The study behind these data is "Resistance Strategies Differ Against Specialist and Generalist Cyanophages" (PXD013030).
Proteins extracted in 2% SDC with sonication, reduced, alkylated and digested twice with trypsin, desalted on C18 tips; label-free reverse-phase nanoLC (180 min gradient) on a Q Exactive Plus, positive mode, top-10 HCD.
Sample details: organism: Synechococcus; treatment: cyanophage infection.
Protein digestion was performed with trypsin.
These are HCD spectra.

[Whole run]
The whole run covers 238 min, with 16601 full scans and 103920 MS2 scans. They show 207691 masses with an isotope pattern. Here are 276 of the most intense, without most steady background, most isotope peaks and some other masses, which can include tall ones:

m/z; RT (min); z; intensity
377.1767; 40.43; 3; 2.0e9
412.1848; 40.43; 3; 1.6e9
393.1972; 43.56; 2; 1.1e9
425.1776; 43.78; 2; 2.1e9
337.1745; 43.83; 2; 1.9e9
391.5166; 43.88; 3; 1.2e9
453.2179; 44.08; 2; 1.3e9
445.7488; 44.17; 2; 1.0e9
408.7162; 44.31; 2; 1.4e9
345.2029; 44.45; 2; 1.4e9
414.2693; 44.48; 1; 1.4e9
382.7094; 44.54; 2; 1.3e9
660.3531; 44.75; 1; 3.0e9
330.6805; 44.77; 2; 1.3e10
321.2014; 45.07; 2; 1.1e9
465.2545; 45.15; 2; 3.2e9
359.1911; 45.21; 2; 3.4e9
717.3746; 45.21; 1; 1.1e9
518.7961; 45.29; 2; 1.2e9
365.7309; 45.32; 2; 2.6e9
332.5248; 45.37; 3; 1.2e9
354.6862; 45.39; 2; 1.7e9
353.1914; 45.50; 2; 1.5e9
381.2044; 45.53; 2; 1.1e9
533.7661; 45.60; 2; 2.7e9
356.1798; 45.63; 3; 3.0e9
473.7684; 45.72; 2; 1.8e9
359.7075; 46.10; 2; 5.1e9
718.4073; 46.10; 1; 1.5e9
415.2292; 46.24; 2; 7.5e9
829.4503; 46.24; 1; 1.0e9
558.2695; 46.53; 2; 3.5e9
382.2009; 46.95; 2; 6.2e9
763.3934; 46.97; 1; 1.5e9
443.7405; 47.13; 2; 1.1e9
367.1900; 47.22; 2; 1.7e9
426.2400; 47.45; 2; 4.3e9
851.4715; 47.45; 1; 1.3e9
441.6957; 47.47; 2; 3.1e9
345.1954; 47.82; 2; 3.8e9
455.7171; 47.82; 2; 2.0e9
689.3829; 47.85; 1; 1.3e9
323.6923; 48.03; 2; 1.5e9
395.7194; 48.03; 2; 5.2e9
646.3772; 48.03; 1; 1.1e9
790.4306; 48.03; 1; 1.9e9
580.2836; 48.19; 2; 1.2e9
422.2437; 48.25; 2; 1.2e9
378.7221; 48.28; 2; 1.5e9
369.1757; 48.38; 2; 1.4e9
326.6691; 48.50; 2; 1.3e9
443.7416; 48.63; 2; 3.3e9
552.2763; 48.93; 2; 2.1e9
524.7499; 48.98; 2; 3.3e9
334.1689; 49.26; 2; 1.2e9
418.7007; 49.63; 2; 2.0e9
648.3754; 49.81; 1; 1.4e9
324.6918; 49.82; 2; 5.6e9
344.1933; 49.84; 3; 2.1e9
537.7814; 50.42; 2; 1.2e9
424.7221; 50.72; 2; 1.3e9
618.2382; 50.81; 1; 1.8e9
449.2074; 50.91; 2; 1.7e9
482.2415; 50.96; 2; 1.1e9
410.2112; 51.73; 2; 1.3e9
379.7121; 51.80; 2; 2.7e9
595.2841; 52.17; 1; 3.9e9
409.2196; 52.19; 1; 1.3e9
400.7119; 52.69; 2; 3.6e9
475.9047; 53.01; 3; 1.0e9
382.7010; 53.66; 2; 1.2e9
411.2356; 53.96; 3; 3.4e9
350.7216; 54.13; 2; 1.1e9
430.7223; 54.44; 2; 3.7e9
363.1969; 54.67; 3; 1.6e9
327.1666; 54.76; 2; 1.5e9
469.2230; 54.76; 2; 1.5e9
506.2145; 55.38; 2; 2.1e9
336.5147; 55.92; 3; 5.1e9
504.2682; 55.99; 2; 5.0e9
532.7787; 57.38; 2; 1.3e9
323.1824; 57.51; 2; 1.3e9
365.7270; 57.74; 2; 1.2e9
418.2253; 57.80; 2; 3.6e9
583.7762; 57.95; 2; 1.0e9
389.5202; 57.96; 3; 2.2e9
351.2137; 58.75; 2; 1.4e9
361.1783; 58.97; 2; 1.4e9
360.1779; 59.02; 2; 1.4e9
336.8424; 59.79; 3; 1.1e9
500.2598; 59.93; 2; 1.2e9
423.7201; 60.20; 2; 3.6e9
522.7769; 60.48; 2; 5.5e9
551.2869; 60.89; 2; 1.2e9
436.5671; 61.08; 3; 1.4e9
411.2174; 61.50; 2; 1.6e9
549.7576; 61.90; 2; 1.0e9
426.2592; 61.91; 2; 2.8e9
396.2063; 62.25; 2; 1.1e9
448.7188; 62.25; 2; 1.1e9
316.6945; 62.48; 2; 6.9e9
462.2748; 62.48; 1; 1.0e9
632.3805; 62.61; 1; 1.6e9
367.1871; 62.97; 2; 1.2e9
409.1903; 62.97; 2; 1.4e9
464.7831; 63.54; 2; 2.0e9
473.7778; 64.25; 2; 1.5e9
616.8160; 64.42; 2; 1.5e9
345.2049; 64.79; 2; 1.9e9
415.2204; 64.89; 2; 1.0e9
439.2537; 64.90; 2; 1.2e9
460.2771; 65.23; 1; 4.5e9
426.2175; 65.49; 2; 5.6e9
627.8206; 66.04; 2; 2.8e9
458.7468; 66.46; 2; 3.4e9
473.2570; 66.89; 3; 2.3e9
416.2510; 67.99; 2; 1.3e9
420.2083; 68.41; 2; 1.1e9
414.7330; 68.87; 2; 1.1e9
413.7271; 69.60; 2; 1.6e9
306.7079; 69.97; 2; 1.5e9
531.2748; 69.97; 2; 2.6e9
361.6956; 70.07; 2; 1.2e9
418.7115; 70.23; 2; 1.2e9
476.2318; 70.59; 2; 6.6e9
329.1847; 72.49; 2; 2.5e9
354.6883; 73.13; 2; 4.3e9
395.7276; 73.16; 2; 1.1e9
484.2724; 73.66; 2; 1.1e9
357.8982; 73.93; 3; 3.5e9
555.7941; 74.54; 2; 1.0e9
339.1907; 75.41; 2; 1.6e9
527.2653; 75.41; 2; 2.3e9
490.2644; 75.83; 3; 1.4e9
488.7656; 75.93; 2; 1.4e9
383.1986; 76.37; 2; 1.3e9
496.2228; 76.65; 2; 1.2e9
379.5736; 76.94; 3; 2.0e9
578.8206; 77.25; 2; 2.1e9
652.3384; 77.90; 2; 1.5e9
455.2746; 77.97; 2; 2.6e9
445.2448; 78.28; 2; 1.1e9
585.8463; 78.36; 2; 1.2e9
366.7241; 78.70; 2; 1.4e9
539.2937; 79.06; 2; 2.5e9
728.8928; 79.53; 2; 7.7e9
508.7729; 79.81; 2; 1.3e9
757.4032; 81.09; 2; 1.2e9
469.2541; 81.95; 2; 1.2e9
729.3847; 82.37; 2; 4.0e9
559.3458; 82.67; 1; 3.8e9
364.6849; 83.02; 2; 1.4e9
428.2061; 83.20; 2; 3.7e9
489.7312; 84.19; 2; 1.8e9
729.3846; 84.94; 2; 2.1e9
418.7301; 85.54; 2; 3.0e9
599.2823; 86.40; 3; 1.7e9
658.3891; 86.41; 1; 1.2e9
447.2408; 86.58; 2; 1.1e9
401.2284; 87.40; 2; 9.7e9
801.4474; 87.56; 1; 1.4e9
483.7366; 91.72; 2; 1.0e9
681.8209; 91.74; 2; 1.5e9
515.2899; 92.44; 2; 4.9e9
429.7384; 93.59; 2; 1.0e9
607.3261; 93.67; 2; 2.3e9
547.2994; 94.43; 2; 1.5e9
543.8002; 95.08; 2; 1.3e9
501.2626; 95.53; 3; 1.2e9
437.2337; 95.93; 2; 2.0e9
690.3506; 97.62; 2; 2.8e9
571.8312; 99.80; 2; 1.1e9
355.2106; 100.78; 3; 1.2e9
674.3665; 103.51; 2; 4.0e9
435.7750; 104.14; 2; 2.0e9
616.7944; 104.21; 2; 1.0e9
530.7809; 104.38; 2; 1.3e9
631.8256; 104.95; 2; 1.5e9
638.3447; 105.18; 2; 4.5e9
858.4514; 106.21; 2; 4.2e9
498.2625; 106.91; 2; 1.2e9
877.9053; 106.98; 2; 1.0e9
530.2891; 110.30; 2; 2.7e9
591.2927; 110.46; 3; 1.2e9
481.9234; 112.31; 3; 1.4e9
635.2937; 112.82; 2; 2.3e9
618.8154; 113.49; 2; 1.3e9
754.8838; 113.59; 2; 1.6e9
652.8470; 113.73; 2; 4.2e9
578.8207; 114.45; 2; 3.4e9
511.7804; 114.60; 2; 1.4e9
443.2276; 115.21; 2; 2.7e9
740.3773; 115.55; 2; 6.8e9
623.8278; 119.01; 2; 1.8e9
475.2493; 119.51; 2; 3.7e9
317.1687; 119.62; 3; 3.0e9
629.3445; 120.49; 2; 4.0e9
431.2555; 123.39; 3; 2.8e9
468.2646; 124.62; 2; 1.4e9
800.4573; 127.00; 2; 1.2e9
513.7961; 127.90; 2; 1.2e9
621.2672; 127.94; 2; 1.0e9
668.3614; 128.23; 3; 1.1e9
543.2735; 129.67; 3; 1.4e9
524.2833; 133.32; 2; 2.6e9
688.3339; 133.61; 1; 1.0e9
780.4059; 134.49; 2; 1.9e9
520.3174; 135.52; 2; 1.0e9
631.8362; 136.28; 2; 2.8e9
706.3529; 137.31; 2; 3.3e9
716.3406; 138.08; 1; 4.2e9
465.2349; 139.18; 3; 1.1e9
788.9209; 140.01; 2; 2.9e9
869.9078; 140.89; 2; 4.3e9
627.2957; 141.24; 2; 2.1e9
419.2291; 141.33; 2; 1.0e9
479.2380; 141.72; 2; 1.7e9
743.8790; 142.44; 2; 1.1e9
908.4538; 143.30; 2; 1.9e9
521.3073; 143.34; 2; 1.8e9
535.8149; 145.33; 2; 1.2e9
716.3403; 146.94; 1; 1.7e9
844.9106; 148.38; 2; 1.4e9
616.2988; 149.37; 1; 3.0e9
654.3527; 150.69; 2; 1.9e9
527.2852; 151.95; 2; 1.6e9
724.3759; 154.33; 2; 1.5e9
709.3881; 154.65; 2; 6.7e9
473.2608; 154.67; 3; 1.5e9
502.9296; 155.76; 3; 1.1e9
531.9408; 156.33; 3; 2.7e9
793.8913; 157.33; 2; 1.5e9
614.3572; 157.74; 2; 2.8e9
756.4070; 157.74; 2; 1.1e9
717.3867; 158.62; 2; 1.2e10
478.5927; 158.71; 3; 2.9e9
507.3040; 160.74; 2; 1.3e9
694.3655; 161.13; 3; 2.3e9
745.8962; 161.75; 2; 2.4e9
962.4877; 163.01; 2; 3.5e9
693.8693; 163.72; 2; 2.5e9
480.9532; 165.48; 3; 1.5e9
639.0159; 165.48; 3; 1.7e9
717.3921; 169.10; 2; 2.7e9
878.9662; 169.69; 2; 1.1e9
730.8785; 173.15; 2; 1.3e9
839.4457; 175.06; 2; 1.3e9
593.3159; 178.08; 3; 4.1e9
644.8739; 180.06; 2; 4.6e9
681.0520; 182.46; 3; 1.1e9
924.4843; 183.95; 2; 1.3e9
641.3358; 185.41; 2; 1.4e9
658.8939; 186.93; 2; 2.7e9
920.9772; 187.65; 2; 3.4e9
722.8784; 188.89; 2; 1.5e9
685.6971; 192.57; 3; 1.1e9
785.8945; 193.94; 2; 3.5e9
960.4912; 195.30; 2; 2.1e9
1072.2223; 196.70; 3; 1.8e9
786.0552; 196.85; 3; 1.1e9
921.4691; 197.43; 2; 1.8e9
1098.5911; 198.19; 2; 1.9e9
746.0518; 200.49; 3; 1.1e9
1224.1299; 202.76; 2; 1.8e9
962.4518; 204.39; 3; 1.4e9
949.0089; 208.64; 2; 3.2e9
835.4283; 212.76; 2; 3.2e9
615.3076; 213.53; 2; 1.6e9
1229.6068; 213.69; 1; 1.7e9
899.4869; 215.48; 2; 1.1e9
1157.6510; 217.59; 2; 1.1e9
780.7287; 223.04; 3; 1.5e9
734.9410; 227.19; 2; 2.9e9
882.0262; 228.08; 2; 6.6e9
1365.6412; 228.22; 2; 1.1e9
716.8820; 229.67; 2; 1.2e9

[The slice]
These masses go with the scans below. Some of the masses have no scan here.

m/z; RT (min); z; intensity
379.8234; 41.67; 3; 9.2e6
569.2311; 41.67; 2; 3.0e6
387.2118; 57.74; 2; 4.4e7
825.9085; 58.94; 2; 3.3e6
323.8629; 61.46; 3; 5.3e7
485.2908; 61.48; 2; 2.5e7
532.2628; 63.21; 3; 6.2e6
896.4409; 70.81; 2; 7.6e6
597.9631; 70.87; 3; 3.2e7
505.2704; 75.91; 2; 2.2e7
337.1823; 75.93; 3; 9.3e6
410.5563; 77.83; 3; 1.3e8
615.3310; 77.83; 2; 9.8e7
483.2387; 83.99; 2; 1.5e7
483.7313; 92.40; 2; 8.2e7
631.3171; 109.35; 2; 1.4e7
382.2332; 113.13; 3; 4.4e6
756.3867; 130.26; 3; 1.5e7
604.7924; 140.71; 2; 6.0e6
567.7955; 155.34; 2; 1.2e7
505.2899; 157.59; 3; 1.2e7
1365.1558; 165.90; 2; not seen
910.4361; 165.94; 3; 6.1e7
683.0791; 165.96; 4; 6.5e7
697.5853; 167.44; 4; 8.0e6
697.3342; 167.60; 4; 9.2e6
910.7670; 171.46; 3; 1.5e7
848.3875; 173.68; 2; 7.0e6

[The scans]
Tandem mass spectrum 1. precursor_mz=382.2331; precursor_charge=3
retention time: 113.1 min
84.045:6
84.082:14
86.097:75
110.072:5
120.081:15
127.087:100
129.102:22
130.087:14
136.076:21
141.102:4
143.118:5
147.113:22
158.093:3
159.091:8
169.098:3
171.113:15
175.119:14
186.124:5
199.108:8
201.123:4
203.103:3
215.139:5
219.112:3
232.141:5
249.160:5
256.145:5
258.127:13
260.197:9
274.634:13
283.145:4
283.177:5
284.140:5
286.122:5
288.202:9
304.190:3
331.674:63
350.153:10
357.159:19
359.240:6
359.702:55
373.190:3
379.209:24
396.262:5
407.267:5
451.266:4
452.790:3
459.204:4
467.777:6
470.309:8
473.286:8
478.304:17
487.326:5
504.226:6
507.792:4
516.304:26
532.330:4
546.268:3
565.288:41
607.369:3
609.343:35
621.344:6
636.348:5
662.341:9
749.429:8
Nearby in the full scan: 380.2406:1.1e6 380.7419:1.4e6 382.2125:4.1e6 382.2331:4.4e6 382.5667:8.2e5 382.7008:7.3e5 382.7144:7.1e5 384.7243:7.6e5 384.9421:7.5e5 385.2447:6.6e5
Peak labels:
175.119,y(1)
288.202,y(2)
359.240,y(3)
473.286,y(4)
636.348,y(5)
749.429,y(6)
467.777,y(7) 2+
516.304,y(8) 2+
396.262,b(3)
158.093,y(1)-NH3
507.792,y(8)-NH3 2+
86.097,imm L/I
136.076,imm Y
Plausible peptides:
1. LPK[Carbamidomethyl]IYNALR | likely, 75%

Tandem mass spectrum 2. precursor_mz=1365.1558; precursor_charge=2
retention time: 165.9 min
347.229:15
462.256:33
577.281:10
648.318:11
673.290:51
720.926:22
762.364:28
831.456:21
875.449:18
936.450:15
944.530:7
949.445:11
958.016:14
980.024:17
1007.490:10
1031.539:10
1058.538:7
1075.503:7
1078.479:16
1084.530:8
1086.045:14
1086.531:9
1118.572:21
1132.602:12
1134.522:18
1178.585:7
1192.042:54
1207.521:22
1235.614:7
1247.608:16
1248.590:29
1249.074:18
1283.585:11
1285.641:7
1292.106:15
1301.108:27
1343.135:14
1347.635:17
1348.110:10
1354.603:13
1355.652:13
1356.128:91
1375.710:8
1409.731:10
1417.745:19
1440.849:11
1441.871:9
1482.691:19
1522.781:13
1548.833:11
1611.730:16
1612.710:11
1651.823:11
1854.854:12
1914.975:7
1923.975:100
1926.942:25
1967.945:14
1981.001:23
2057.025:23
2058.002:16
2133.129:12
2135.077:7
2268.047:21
Peak labels:
347.229,y(3)
462.256,y(4)
577.281,y(5)
648.318,y(6)
762.364,y(7)
875.449,y(8)
1031.539,y(10)
1118.572,y(11)
1247.608,y(12)
1375.710,y(13)
1522.781,y(14)
1651.823,y(15)
2057.025,y(18)
1086.531,y(19) 2+
673.290,b(6)
949.445,b(8)
1078.479,b(9)
1207.521,b(10)
1354.603,b(11)
1482.691,b(12)
1611.730,b(13)
1854.854,b(16)
1967.945,b(17)
2268.047,b(20)
1134.522,b(20) 2+
1192.042,b(21) 2+
1248.590,b(22) 2+
1292.106,b(23) 2+
1283.585,b(23)-NH3 2+
1356.128,p-H2O 2+
Plausible peptides:
1. TREGNDLYEEFKESGVINADDLSK | near certain, 99%

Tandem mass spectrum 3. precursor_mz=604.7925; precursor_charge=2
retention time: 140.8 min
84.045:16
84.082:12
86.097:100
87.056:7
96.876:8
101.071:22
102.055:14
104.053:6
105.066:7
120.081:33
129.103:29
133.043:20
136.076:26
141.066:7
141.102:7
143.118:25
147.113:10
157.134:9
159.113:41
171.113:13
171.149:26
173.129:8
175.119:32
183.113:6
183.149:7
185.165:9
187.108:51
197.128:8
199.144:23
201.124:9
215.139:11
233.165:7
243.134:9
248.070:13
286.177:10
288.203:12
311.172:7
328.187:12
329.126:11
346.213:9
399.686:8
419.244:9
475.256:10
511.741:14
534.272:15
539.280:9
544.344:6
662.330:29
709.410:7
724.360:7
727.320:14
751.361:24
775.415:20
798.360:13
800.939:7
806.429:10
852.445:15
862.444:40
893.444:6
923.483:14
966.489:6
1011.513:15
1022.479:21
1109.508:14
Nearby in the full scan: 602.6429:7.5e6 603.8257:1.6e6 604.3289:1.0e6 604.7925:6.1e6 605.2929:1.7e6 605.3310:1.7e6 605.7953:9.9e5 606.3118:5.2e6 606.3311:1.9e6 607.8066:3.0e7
Peak labels:
175.119,y(1)
288.203,y(2)
419.244,y(3)
534.272,y(4)
662.330,y(5)
775.415,y(6)
862.444,y(7)
1022.479,y(8)
511.741,y(8) 2+
1109.508,y(9)
187.108,b(2)
329.126,b(3)-H2O
159.113,a(2)
173.129,int(SL-CO)
183.113,int(SL-H2O)
201.124,int(SL)
248.070,int(SC[Carbamidomethyl])
84.045,imm Q-NH3
86.097,imm L/I
101.071,imm Q
104.053,imm M
133.043,imm C(cam)
Plausible peptides:
1. VSC[Carbamidomethyl]SLQDMLR | near certain, 99%

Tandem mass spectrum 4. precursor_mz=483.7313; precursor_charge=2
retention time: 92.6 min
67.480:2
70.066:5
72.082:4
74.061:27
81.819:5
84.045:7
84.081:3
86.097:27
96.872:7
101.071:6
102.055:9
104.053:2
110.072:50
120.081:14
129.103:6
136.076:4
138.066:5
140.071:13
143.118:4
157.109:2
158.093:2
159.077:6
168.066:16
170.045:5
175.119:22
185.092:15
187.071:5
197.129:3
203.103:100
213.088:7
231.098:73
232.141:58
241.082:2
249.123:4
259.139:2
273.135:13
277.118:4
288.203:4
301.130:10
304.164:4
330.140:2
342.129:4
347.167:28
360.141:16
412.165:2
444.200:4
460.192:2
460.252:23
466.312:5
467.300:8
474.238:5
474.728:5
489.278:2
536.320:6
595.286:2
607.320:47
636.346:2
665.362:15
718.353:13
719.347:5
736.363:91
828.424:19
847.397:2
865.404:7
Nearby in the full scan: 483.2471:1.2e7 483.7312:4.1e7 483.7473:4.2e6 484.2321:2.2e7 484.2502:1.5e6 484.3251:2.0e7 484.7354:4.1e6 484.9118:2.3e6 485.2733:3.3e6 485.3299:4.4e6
Peak labels:
175.119,y(1)
232.141,y(2)
347.167,y(3)
460.252,y(4)
607.320,y(5)
304.164,y(5) 2+
736.363,y(6)
865.404,y(7)
231.098,b(2)
360.141,b(3)
157.109,y(1)-H2O
158.093,y(1)-NH3
330.140,y(3)-NH3
718.353,y(6)-H2O
847.397,y(7)-H2O
213.088,b(2)-H2O
342.129,b(3)-H2O
74.061,a(1)
203.103,a(2)
474.728,p-H2O 2+
249.123,int(EF-CO)
277.118,int(EF)
84.045,imm E-H2O
86.097,imm L/I
102.055,imm E
120.081,imm F
Plausible peptides:
1. TEEFLN[Deamidated]GR | near certain, 99%

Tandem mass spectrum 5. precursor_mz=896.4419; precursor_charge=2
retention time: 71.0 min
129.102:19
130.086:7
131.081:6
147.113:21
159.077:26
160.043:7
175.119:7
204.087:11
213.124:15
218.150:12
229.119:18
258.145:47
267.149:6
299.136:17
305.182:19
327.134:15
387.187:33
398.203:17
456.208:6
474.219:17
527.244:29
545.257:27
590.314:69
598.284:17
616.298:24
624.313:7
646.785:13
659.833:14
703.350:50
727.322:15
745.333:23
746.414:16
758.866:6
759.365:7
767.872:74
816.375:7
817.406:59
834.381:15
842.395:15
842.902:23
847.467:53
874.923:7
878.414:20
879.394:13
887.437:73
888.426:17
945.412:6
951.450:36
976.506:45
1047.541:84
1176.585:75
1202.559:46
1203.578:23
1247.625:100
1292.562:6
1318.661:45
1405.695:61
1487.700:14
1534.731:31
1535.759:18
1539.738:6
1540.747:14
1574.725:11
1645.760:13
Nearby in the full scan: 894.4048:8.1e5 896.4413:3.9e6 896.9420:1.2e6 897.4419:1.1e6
Peak labels:
147.113,y(1)
218.150,y(2)
305.182,y(3)
590.314,y(6)
746.414,y(7)
847.467,y(8)
976.506,y(9)
1047.541,y(10)
1176.585,y(11)
1247.625,y(12)
624.313,y(12) 2+
1318.661,y(13)
659.833,y(13) 2+
1405.695,y(14)
703.350,y(14) 2+
1534.731,y(15)
767.872,y(15) 2+
817.406,y(16) 2+
159.077,b(2)
258.145,b(3)
387.187,b(4)
474.219,b(5)
545.257,b(6)
616.298,b(7)
745.333,b(8)
816.375,b(9)
945.412,b(10)
1202.559,b(12)
1487.700,b(15)
1574.725,b(16)
1645.760,b(17)
129.102,y(1)-H2O
130.086,y(1)-NH3
758.866,y(15)-H2O 2+
759.365,y(15)-NH3 2+
456.208,b(5)-H2O
527.244,b(6)-H2O
598.284,b(7)-H2O
727.322,b(8)-H2O
131.081,a(2)
887.437,p-H2O 2+
229.119,int(VE)
Plausible peptides:
1. SAVESAAEAETRPSTSAK | near certain, 99%

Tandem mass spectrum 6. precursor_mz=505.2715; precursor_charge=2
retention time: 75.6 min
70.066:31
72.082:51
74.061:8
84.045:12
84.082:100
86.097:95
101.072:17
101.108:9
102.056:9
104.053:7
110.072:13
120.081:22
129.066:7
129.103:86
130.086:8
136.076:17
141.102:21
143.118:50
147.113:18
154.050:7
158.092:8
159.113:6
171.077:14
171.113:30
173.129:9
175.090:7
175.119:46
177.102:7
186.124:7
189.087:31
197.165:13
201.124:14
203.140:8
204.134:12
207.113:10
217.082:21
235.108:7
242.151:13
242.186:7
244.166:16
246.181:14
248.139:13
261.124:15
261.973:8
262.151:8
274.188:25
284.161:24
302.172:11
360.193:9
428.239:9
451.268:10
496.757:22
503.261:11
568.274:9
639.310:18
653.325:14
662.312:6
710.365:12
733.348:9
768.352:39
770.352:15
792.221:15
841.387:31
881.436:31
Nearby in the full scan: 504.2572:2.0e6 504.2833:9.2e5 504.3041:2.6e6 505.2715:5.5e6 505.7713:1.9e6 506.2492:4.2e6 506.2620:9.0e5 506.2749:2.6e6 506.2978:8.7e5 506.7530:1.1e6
Peak labels:
175.119,y(1)
451.268,y(3)
653.325,y(5)
768.352,y(6)
881.436,y(7)
242.186,b(2)
158.092,y(1)-NH3
101.108,a(1)
496.757,p-NH3 2+
84.082,imm K-NH3
86.097,imm L/I
136.076,imm Y
Plausible peptides:
1. KLDSDYLR | near certain, 99%
Probable second peptide in the scan: AVAMAYETR (2+, m/z 506.25): b(2) 171.113, b(3) 242.151, y(4) 568.274, y(5) 639.310, y(6) 770.352, y(7) 841.387

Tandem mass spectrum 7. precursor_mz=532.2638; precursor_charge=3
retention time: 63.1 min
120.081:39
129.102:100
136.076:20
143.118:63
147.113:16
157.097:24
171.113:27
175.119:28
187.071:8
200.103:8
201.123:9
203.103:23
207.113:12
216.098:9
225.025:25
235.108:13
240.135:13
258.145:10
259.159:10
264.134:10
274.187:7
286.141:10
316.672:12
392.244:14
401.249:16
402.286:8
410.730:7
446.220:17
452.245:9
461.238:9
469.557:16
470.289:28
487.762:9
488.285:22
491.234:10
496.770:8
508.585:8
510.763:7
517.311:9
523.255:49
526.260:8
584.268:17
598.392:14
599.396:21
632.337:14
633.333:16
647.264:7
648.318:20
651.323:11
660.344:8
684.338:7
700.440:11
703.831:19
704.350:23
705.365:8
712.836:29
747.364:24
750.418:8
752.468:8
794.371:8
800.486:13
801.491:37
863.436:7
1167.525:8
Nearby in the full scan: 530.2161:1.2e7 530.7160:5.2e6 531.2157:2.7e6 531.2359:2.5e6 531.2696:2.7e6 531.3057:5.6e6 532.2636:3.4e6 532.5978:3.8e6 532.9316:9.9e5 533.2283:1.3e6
Peak labels:
175.119,y(1)
274.187,y(2)
402.286,y(3)
517.311,y(4)
259.159,y(4) 2+
632.337,y(5)
316.672,y(5) 2+
747.364,y(6)
491.234,y(8) 2+
1167.525,y(10)
584.268,y(10) 2+
648.318,y(11) 2+
712.836,y(12) 2+
508.585,y(13) 3+
171.113,b(2)
703.831,y(12)-H2O 2+
143.118,a(2)
526.260,p-H2O 3+
120.081,imm F
Plausible peptides:
1. AVEKAN[Deamidated]SFDDDKVR | near certain, 98%

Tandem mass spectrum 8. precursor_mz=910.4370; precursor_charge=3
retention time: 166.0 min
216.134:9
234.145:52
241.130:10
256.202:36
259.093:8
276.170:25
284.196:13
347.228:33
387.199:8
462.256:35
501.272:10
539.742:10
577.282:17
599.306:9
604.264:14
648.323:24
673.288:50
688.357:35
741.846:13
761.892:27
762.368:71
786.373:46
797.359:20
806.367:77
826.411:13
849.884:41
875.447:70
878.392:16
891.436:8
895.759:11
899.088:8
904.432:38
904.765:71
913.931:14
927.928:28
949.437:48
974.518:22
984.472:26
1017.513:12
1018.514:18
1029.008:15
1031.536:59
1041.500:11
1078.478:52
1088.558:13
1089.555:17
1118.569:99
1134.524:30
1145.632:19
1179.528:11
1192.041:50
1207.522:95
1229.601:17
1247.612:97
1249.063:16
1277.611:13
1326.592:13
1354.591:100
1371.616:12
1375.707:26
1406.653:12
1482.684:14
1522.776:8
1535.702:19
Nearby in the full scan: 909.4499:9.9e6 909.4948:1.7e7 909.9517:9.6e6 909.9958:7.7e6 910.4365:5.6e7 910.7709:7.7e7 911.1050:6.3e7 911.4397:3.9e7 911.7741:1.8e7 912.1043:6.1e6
The same neutral mass as scan 2, in a different charge state and at about the same time. The peaks in common include that scan's y(6), y(7), y(8), y(10), y(11), y(12), y(13) and y(14).
Peak labels:
234.145,y(2)
347.228,y(3)
462.256,y(4)
577.282,y(5)
648.323,y(6)
762.368,y(7)
875.447,y(8)
974.518,y(9)
1031.536,y(10)
1118.569,y(11)
1247.612,y(12)
1375.707,y(13)
688.357,y(13) 2+
1522.776,y(14)
761.892,y(14) 2+
826.411,y(15) 2+
1029.008,y(18) 2+
387.199,b(3)
673.288,b(6)
786.373,b(7)
949.437,b(8)
1078.478,b(9)
539.742,b(9) 2+
1207.522,b(10)
604.264,b(10) 2+
1354.591,b(11)
1482.684,b(12)
741.846,b(12) 2+
806.367,b(13) 2+
849.884,b(14) 2+
878.392,b(15) 2+
927.928,b(16) 2+
984.472,b(17) 2+
1041.500,b(18) 2+
1134.524,b(20) 2+
1192.041,b(21) 2+
216.134,y(2)-H2O
1229.601,y(12)-H2O
241.130,b(2)-NH3
797.359,b(13)-H2O 2+
1179.528,a(10)
1326.592,a(11)
904.432,p-H2O 3+
904.765,p-NH3 3+
259.093,int(EE)
276.170,int(FK)
Plausible peptides:
1. TREGNDLYEEFKESGVINADDLSK | near certain, 99%

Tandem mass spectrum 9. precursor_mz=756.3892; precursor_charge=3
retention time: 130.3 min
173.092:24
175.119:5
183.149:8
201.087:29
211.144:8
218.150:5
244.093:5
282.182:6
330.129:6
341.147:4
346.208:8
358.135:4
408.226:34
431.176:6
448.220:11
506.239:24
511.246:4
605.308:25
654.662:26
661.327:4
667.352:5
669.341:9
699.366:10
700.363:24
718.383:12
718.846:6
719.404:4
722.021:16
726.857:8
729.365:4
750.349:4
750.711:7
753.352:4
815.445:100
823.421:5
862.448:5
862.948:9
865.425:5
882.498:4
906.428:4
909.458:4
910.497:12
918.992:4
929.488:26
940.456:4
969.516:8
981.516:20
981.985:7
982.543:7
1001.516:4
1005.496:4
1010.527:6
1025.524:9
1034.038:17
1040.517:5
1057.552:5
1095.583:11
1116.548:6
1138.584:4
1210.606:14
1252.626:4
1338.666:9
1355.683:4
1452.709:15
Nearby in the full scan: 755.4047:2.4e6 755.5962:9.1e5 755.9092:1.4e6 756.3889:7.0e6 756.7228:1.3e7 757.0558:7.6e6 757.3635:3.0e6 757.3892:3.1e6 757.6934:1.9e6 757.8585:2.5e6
Peak labels:
218.150,y(2)
346.208,y(4)
506.239,y(5)
605.308,y(6)
815.445,y(8)
408.226,y(8) 2+
929.488,y(9)
1057.552,y(10)
862.448,y(16) 2+
918.992,y(17) 2+
969.516,y(18) 2+
1034.038,y(19) 2+
201.087,b(2)
330.129,b(3)
431.176,b(4)
700.363,b(6)
910.497,b(8)
1095.583,b(10)
1210.606,b(11)
1338.666,b(12)
1452.709,b(13)
726.857,b(13) 2+
1040.517,y(10)-NH3
661.327,b(12)-NH3 2+
823.421,b(15)-NH3 2+
173.092,a(2)
750.711,p-NH3 3+
183.149,int(PL-CO)
211.144,int(PL)
244.093,int(DQ)
282.182,int(PLA)
358.135,int(NDQ)
862.948,y(16) 2+ M+1
Plausible peptides:
1. AEETIRPLANDQNPLVC[Carbamidomethyl]GAAK | near certain, 99%

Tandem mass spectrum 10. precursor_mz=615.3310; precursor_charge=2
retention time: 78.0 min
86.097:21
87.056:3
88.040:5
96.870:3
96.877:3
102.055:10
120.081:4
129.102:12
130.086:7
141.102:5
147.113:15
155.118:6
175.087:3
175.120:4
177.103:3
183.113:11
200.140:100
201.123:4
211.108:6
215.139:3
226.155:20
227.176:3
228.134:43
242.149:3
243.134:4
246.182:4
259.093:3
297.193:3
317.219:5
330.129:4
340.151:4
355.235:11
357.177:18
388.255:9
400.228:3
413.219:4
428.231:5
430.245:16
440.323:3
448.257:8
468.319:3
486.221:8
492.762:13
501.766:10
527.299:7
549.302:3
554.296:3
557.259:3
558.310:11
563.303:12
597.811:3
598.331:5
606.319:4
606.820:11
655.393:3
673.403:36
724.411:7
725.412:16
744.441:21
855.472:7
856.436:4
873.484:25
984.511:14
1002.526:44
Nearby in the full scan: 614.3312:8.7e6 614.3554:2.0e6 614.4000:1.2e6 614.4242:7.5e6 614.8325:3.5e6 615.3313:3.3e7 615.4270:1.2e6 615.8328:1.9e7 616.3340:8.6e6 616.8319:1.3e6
Peak labels:
147.113,y(1)
388.255,y(3)
673.403,y(5)
744.441,y(6)
873.484,y(7)
243.134,b(2)
357.177,b(3)
486.221,b(4)
557.259,b(5)
129.102,y(1)-H2O
130.086,y(1)-NH3
655.393,y(5)-H2O
855.472,y(7)-H2O
340.151,b(3)-NH3
215.139,a(2)
606.319,p-H2O 2+
606.820,p-NH3 2+
330.129,int(EAE)
86.097,imm L/I
87.056,imm N
102.055,imm E
Plausible peptides:
1. IENEAERQLK | near certain, 99%

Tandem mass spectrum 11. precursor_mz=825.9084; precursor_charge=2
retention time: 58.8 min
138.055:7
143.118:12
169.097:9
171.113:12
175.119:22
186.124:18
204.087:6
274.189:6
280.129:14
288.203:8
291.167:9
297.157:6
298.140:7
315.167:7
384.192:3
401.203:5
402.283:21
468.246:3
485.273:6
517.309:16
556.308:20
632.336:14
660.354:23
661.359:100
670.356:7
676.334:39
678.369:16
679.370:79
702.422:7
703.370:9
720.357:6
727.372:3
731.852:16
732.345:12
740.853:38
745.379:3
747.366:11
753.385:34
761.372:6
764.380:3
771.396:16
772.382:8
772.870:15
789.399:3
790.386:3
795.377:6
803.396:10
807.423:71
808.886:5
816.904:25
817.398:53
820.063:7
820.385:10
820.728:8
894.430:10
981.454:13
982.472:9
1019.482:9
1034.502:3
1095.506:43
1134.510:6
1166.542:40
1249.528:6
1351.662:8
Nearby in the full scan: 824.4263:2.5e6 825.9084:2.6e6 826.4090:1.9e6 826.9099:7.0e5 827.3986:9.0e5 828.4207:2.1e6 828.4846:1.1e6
Compared with scan 7, the neutral mass is about 56.03 Da heavier. Shared peaks include scan 7's b(2), y(1), y(2), y(3), y(4), y(5) and y(6). Moved by the same mass, divided by the ion's charge: scan 7's y(11) 2+ to 676.334, y(12) 2+ to 740.853.
Peak labels:
175.119,y(1)
274.189,y(2)
402.283,y(3)
517.309,y(4)
632.336,y(5)
747.366,y(6)
894.430,y(7)
981.454,y(8)
1095.506,y(9)
1166.542,y(10)
1351.662,y(11)
676.334,y(11) 2+
740.853,y(12) 2+
790.386,y(13) 2+
171.113,b(2)
485.273,b(4)
556.308,b(5)
670.356,b(6)
1019.482,b(9)
1134.510,b(10)
1249.528,b(11)
731.852,y(12)-H2O 2+
732.345,y(12)-NH3 2+
468.246,b(4)-NH3
143.118,a(2)
816.904,p-H2O 2+
817.398,p-NH3 2+
297.157,int(EK[Carbamidomethyl]-H2O)
315.167,int(EK[Carbamidomethyl])
Plausible peptides:
1. AVEK[Carbamidomethyl]ANSFDDDKVR | very likely, 90%

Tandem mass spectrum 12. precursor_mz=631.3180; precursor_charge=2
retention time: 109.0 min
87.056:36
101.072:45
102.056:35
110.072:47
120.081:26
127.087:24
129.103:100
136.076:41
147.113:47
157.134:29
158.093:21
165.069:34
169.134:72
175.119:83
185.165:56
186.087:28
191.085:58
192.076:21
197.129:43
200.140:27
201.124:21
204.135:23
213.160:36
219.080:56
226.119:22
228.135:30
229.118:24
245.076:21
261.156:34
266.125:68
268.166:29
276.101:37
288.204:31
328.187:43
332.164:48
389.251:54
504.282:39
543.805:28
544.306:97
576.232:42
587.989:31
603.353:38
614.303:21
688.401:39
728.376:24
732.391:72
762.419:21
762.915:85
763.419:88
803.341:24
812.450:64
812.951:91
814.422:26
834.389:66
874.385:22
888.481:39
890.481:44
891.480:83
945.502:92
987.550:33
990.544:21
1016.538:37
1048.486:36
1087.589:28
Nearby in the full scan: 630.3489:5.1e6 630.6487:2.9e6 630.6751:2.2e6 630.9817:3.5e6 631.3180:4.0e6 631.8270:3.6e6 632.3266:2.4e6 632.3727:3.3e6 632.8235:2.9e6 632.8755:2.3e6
Peak labels:
175.119,y(1)
834.389,y(9)
1048.486,y(11)
213.160,b(2)
328.187,b(3)
814.422,b(8)
158.093,y(1)-NH3
185.165,a(2)
Plausible peptides:
1. VLDVGC[Carbamidomethyl]GIGGSAR as its M+1 isotope | toss-up, 50%

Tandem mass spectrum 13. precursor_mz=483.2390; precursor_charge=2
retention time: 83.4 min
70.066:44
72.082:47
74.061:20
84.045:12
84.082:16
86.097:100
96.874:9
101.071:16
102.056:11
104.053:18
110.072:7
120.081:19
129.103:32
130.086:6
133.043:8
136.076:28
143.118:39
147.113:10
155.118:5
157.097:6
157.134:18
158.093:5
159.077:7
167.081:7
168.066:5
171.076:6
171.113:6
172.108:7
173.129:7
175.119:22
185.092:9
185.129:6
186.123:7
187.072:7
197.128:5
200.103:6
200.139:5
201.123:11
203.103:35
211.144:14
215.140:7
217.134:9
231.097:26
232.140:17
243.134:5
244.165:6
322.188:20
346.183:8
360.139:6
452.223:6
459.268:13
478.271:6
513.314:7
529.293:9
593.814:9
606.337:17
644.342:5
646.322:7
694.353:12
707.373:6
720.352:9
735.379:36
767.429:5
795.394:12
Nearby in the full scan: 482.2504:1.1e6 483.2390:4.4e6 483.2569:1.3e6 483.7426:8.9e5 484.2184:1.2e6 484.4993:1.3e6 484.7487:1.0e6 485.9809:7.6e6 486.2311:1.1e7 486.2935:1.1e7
Compared with scan 4, the neutral mass is about 0.98 Da lighter. Recurring here: that scan's b(2), b(3), y(1) and y(2). Moved by the same mass: that scan's y(3) to 346.183, y(4) to 459.268, y(5) to 606.337, y(6) to 735.379.
Peak labels:
175.119,y(1)
232.140,y(2)
346.183,y(3)
459.268,y(4)
606.337,y(5)
735.379,y(6)
231.097,b(2)
360.139,b(3)
158.093,y(1)-NH3
74.061,a(1)
203.103,a(2)
84.045,imm E-H2O
86.097,imm L/I
102.056,imm E
120.081,imm F
Plausible peptides:
1. TEEFLNGR | near certain, 99%

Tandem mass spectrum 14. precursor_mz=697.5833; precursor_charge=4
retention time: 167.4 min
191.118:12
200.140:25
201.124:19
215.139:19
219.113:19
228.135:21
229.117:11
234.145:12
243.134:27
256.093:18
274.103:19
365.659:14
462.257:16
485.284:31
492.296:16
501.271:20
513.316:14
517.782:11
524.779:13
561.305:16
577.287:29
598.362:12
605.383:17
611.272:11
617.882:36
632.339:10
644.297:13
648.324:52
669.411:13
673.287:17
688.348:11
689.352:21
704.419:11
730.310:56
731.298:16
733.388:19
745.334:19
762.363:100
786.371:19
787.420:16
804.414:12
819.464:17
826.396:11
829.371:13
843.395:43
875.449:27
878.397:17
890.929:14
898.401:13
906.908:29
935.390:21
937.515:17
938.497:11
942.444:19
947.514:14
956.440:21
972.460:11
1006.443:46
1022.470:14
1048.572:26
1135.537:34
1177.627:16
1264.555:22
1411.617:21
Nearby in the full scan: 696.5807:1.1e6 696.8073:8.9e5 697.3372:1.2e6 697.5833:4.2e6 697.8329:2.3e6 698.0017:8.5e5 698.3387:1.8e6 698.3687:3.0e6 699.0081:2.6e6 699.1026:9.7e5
Peak labels: none
Plausible peptides: unknown

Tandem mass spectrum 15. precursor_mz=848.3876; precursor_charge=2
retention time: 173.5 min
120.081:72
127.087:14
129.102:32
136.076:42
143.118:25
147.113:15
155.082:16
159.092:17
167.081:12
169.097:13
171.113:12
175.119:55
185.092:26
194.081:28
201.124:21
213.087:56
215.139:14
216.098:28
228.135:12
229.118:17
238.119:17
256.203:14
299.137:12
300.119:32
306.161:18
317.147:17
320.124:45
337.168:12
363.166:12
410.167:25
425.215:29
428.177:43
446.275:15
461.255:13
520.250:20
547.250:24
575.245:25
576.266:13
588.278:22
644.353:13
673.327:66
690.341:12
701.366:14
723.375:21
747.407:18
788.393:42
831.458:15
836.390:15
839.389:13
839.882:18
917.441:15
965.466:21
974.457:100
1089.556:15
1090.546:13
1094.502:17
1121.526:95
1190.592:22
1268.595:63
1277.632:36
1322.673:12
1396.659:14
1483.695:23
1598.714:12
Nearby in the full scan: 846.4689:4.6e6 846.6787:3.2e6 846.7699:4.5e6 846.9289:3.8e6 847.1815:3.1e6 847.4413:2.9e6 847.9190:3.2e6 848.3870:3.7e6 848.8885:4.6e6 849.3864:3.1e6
Peak labels:
175.119,y(1)
425.215,y(3)
588.278,y(4)
701.366,y(5)
788.393,y(6)
917.441,y(7)
974.457,y(8)
1121.526,y(9)
1268.595,y(10)
1396.659,y(11)
1483.695,y(12)
1598.714,y(13)
213.087,b(2)
300.119,b(3)
428.177,b(4)
575.245,b(5)
410.167,b(4)-H2O
185.092,a(2)
547.250,a(5)
839.389,p-H2O 2+
201.124,int(SL)
216.098,int(SQ)
363.166,int(SQF)
120.081,imm F
136.076,imm Y
Plausible peptides:
1. PDSQFFGESLYSYR | near certain, 99%

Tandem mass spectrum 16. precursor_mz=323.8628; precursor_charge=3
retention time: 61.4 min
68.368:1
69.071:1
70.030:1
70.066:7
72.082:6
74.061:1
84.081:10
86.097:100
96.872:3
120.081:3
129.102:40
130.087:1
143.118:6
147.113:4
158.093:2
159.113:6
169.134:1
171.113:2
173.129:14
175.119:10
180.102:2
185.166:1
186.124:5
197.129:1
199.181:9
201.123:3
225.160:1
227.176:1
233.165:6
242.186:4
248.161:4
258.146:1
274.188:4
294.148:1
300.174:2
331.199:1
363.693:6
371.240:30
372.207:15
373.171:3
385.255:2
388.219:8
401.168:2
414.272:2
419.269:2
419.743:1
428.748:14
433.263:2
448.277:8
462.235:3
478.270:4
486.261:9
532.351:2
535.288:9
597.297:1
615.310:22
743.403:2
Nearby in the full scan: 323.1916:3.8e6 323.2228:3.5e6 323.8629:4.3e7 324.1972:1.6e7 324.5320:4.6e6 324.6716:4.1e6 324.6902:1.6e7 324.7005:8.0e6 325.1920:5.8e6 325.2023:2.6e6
Peak labels:
175.119,y(1)
274.188,y(2)
371.240,y(3)
186.124,y(3) 2+
615.310,y(5)
743.403,y(6)
372.207,y(6) 2+
428.748,y(7) 2+
227.176,b(2)
300.174,b(5) 2+
158.093,y(1)-NH3
597.297,y(5)-H2O
363.693,y(6)-NH3 2+
419.743,y(7)-H2O 2+
169.134,b(3)-H2O 2+
199.181,a(2)
197.129,int(PV)
242.186,int(LK)
258.146,int(KE)
373.171,int(KED)
70.066,imm P
72.082,imm V
84.081,imm K-NH3
86.097,imm L/I
Plausible peptides:
1. LLKEDPVR | near certain, 99%

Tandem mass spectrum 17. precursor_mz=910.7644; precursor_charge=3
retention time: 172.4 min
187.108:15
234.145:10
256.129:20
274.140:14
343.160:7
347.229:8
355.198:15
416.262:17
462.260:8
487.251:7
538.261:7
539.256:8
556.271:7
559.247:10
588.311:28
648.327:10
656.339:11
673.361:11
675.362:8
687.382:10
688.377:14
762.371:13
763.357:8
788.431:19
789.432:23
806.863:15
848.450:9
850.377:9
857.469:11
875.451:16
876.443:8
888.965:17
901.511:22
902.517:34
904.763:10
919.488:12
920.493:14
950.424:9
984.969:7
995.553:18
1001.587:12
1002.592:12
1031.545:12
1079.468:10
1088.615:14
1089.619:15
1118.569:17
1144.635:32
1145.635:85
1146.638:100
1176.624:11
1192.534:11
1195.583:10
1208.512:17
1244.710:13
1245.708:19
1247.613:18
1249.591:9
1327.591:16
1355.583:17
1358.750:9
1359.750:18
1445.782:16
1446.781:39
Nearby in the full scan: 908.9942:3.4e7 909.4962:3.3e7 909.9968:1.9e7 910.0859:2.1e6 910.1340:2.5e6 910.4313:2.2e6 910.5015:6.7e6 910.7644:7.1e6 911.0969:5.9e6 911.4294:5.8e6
Compared with scan 2, this peptide measures about 0.97 Da heavier. Shared peaks include that scan's y(3), y(4), y(6), y(7), y(8), y(10), y(11) and y(12). Shifted by that mass, divided by the ion's charge: that scan's b(8) to 950.424, b(9) to 1079.468, b(10) to 1208.512, b(11) to 1355.583, b(21) 2+ to 1192.534.
Peak labels:
234.145,y(2)
347.229,y(3)
462.260,y(4)
648.327,y(6)
762.371,y(7)
875.451,y(8)
1031.545,y(10)
1118.569,y(11)
1247.613,y(12)
559.247,b(5)
950.424,b(8)
1079.468,b(9)
1208.512,b(10)
1355.583,b(11)
806.863,b(13) 2+
850.377,b(14) 2+
984.969,b(17) 2+
1192.534,b(21) 2+
1327.591,a(11)
904.763,p-H2O 3+
Plausible peptides:
1. TREGN[Deamidated]DLYEEFKESGVINADDLSK | very likely, 95%

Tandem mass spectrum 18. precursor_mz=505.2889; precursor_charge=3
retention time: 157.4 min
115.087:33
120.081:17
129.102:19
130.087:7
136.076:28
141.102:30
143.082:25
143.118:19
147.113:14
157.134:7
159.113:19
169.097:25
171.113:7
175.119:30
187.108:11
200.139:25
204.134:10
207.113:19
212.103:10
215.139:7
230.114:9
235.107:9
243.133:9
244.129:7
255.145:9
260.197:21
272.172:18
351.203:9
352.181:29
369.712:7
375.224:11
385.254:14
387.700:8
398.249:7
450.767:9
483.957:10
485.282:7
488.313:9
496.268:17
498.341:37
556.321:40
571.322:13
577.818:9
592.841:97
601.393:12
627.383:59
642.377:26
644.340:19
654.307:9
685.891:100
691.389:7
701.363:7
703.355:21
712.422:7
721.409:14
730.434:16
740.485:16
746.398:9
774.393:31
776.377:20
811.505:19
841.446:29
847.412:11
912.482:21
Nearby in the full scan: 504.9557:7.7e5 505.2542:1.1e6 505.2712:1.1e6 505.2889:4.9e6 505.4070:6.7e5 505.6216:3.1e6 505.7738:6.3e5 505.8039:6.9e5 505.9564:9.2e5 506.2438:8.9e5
Peak labels:
175.119,y(1)
272.172,y(2)
385.254,y(3)
498.341,y(4)
627.383,y(5)
811.505,y(7)
398.249,b(4)
485.282,b(5)
556.321,b(6)
703.355,b(7)
352.181,b(7) 2+
774.393,b(8)
387.700,b(8) 2+
255.145,y(2)-NH3
746.398,a(8)
483.957,p-CH4SO 3+
Plausible peptides:
1. RGALSAM[Oxidation]ALELLPR | near certain, 99%

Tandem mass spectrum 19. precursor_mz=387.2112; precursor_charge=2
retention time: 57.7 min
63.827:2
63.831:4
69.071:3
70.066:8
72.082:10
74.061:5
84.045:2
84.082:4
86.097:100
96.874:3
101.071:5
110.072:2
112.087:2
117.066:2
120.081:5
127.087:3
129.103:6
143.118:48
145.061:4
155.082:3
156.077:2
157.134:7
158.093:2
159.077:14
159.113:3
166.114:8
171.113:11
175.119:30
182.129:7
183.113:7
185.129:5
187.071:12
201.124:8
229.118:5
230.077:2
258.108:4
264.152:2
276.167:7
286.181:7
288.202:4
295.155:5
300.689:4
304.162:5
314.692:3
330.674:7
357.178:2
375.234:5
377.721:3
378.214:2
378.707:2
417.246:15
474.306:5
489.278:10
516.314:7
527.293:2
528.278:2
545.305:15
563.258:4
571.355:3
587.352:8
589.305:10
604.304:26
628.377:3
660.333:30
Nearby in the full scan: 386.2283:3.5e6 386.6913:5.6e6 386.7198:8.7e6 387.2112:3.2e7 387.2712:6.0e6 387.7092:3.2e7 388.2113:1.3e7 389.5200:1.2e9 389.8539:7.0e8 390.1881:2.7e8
Peak labels:
175.119,y(1)
304.162,y(2)
417.246,y(3)
516.314,y(4)
587.352,y(5)
187.071,b(2)
258.108,b(3)
357.178,b(4)
158.093,y(1)-NH3
159.077,a(2)
72.082,imm V
84.045,imm E-H2O
86.097,imm L/I
112.087,imm R-NH3
Plausible peptides:
1. DAAVIER | near certain, 98%

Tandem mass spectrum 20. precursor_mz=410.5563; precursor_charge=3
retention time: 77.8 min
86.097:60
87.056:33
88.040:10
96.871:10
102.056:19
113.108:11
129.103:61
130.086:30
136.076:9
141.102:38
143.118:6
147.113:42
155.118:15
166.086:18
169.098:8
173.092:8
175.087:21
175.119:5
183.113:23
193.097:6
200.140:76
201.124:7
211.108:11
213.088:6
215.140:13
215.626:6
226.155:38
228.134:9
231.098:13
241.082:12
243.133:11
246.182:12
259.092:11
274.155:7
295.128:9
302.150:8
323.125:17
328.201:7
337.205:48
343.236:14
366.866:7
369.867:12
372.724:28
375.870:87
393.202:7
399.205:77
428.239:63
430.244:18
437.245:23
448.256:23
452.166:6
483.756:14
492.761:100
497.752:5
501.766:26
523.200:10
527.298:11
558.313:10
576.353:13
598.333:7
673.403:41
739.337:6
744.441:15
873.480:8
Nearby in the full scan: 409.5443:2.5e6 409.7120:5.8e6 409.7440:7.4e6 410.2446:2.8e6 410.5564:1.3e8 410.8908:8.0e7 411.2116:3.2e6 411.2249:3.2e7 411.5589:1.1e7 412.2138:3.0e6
Same neutral mass as scan 10, at another charge and at about the same time. Shared peaks include scan 10's b(2), y(1), y(5), y(6) and y(7).
Peak labels:
147.113,y(1)
673.403,y(5)
337.205,y(5) 2+
744.441,y(6)
372.724,y(6) 2+
873.480,y(7)
437.245,y(7) 2+
243.133,b(2)
129.103,y(1)-H2O
130.086,y(1)-NH3
328.201,y(5)-H2O 2+
428.239,y(7)-H2O 2+
215.140,a(2)
527.298,int(ERQL)
86.097,imm L/I
87.056,imm N
102.056,imm E
Plausible peptides:
1. IENEAERQLK | very likely, 95%

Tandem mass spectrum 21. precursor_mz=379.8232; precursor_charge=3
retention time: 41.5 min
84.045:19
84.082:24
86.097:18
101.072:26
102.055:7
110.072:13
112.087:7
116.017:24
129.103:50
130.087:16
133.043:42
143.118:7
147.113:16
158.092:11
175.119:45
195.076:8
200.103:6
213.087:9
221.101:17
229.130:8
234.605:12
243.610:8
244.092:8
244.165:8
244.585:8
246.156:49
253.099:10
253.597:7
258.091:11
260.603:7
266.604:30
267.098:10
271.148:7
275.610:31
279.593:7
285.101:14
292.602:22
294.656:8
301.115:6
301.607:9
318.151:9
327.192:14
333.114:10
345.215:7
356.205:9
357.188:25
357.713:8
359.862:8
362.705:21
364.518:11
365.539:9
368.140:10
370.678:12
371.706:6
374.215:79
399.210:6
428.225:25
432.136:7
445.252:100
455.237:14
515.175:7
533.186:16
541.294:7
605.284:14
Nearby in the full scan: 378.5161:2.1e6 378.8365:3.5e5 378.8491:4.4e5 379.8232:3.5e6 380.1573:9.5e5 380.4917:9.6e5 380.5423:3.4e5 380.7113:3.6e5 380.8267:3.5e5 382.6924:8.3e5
Peak labels:
175.119,y(1)
246.156,y(2)
374.215,y(3)
445.252,y(4)
605.284,y(5)
285.101,b(2)
432.136,b(3)
533.186,b(4)
267.098,b(4) 2+
158.092,y(1)-NH3
229.130,y(2)-NH3
356.205,y(3)-H2O
357.188,y(3)-NH3
428.225,y(4)-NH3
221.101,b(2)-CH4SO
368.140,b(3)-CH4SO
515.175,b(4)-H2O
258.091,b(4)-H2O 2+
200.103,int(AQ)
84.045,imm Q-NH3
101.072,imm Q
110.072,imm H
112.087,imm R-NH3
133.043,imm C(cam)
Plausible peptides:
1. M[Oxidation]HM[Oxidation]TC[Carbamidomethyl]AQAR | very likely, 90%

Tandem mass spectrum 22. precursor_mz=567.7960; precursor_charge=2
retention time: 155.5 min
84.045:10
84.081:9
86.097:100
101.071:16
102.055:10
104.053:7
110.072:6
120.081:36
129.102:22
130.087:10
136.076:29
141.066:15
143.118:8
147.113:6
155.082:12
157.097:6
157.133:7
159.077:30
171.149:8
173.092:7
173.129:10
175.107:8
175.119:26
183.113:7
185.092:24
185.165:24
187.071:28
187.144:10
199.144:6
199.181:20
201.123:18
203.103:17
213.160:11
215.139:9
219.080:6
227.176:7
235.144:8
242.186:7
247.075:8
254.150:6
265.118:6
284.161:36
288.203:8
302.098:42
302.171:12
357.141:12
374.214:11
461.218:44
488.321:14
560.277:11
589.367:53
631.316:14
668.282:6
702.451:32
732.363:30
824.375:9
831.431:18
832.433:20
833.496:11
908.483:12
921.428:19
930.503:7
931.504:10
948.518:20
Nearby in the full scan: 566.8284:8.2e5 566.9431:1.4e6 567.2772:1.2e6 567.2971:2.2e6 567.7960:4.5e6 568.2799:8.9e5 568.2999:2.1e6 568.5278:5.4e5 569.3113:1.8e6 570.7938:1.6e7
Peak labels:
175.119,y(1)
288.203,y(2)
488.321,y(4)
589.367,y(5)
702.451,y(6)
833.496,y(7)
948.518,y(8)
187.071,b(2)
302.098,b(3)
930.503,y(8)-H2O
159.077,a(2)
284.161,int(TTV-H2O)
302.171,int(TTV)
84.045,imm E-H2O
86.097,imm L/I
102.055,imm E
104.053,imm M
Plausible peptides:
1. GEDMLTTVLR | near certain, 99%

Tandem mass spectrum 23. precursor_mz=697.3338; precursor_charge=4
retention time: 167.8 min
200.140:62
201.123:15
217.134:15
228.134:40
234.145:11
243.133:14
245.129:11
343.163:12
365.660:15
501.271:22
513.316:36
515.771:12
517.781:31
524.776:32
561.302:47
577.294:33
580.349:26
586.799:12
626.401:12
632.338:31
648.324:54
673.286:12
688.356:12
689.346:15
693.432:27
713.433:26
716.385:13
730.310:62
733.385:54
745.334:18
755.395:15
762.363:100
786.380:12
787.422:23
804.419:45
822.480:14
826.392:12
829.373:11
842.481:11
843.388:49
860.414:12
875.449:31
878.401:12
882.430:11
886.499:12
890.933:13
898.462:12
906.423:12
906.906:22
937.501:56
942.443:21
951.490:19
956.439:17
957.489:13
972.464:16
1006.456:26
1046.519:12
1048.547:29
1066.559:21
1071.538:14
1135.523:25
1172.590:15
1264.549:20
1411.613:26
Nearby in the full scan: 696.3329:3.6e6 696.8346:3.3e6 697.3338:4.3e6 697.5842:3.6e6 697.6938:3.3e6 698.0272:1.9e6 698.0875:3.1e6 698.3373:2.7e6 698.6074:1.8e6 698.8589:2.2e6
Peak labels:
234.145,y(2)
648.324,y(6)
762.363,y(7)
875.449,y(8)
688.356,y(13) 2+
890.933,y(16) 2+
972.464,y(17) 2+
730.310,b(6)
365.660,b(6) 2+
843.388,b(7)
1006.456,b(8)
1264.549,b(10)
1411.613,b(11)
878.401,b(14) 2+
906.906,b(15) 2+
956.439,b(16) 2+
745.334,y(7)-NH3
957.489,y(9)-NH3
882.430,y(16)-NH3 2+
343.163,int(NDL)
Plausible peptides:
1. [Carbamidomethyl]-TREGNDLYEEFKESGVINADDLSK | long shot, 30%
2. TRE[Carbamidomethyl]GNDLYEEFKESGVINADDLSK | long shot, 15%
3. TREGND[Carbamidomethyl]LYEEFKESGVINADDLSK | long shot, 15%
The peaks do not settle the modification site.

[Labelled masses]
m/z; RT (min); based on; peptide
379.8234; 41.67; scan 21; M[Oxidation]HM[Oxidation]TC[Carbamidomethyl]AQAR
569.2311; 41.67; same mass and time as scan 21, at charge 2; M[Oxidation]HM[Oxidation]TC[Carbamidomethyl]AQAR
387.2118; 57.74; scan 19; DAAVIER
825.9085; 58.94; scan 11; AVEK[Carbamidomethyl]ANSFDDDKVR
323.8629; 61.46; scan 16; LLKEDPVR
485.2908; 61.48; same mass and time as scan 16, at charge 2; LLKEDPVR
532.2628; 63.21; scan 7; AVEKAN[Deamidated]SFDDDKVR
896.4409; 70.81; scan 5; SAVESAAEAETRPSTSAK
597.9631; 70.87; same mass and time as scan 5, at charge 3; SAVESAAEAETRPSTSAK
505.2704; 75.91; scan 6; KLDSDYLR
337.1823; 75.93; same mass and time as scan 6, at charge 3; KLDSDYLR
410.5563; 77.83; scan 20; IENEAERQLK
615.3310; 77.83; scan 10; IENEAERQLK
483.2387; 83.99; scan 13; TEEFLNGR
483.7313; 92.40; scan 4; TEEFLN[Deamidated]GR
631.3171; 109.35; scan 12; VLDVGC[Carbamidomethyl]GIGGSAR as its M+1 isotope (uncertain)
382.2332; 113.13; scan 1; LPK[Carbamidomethyl]IYNALR (uncertain)
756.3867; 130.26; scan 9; AEETIRPLANDQNPLVC[Carbamidomethyl]GAAK
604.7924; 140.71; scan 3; VSC[Carbamidomethyl]SLQDMLR
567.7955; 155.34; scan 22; GEDMLTTVLR
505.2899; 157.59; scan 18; RGALSAM[Oxidation]ALELLPR
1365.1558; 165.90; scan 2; TREGNDLYEEFKESGVINADDLSK
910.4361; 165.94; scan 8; TREGNDLYEEFKESGVINADDLSK
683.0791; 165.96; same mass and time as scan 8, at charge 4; TREGNDLYEEFKESGVINADDLSK
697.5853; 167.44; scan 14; unknown
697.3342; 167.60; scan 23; [Carbamidomethyl]-TREGNDLYEEFKESGVINADDLSK (only a guess)
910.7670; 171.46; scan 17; TREGN[Deamidated]DLYEEFKESGVINADDLSK
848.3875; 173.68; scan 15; PDSQFFGESLYSYR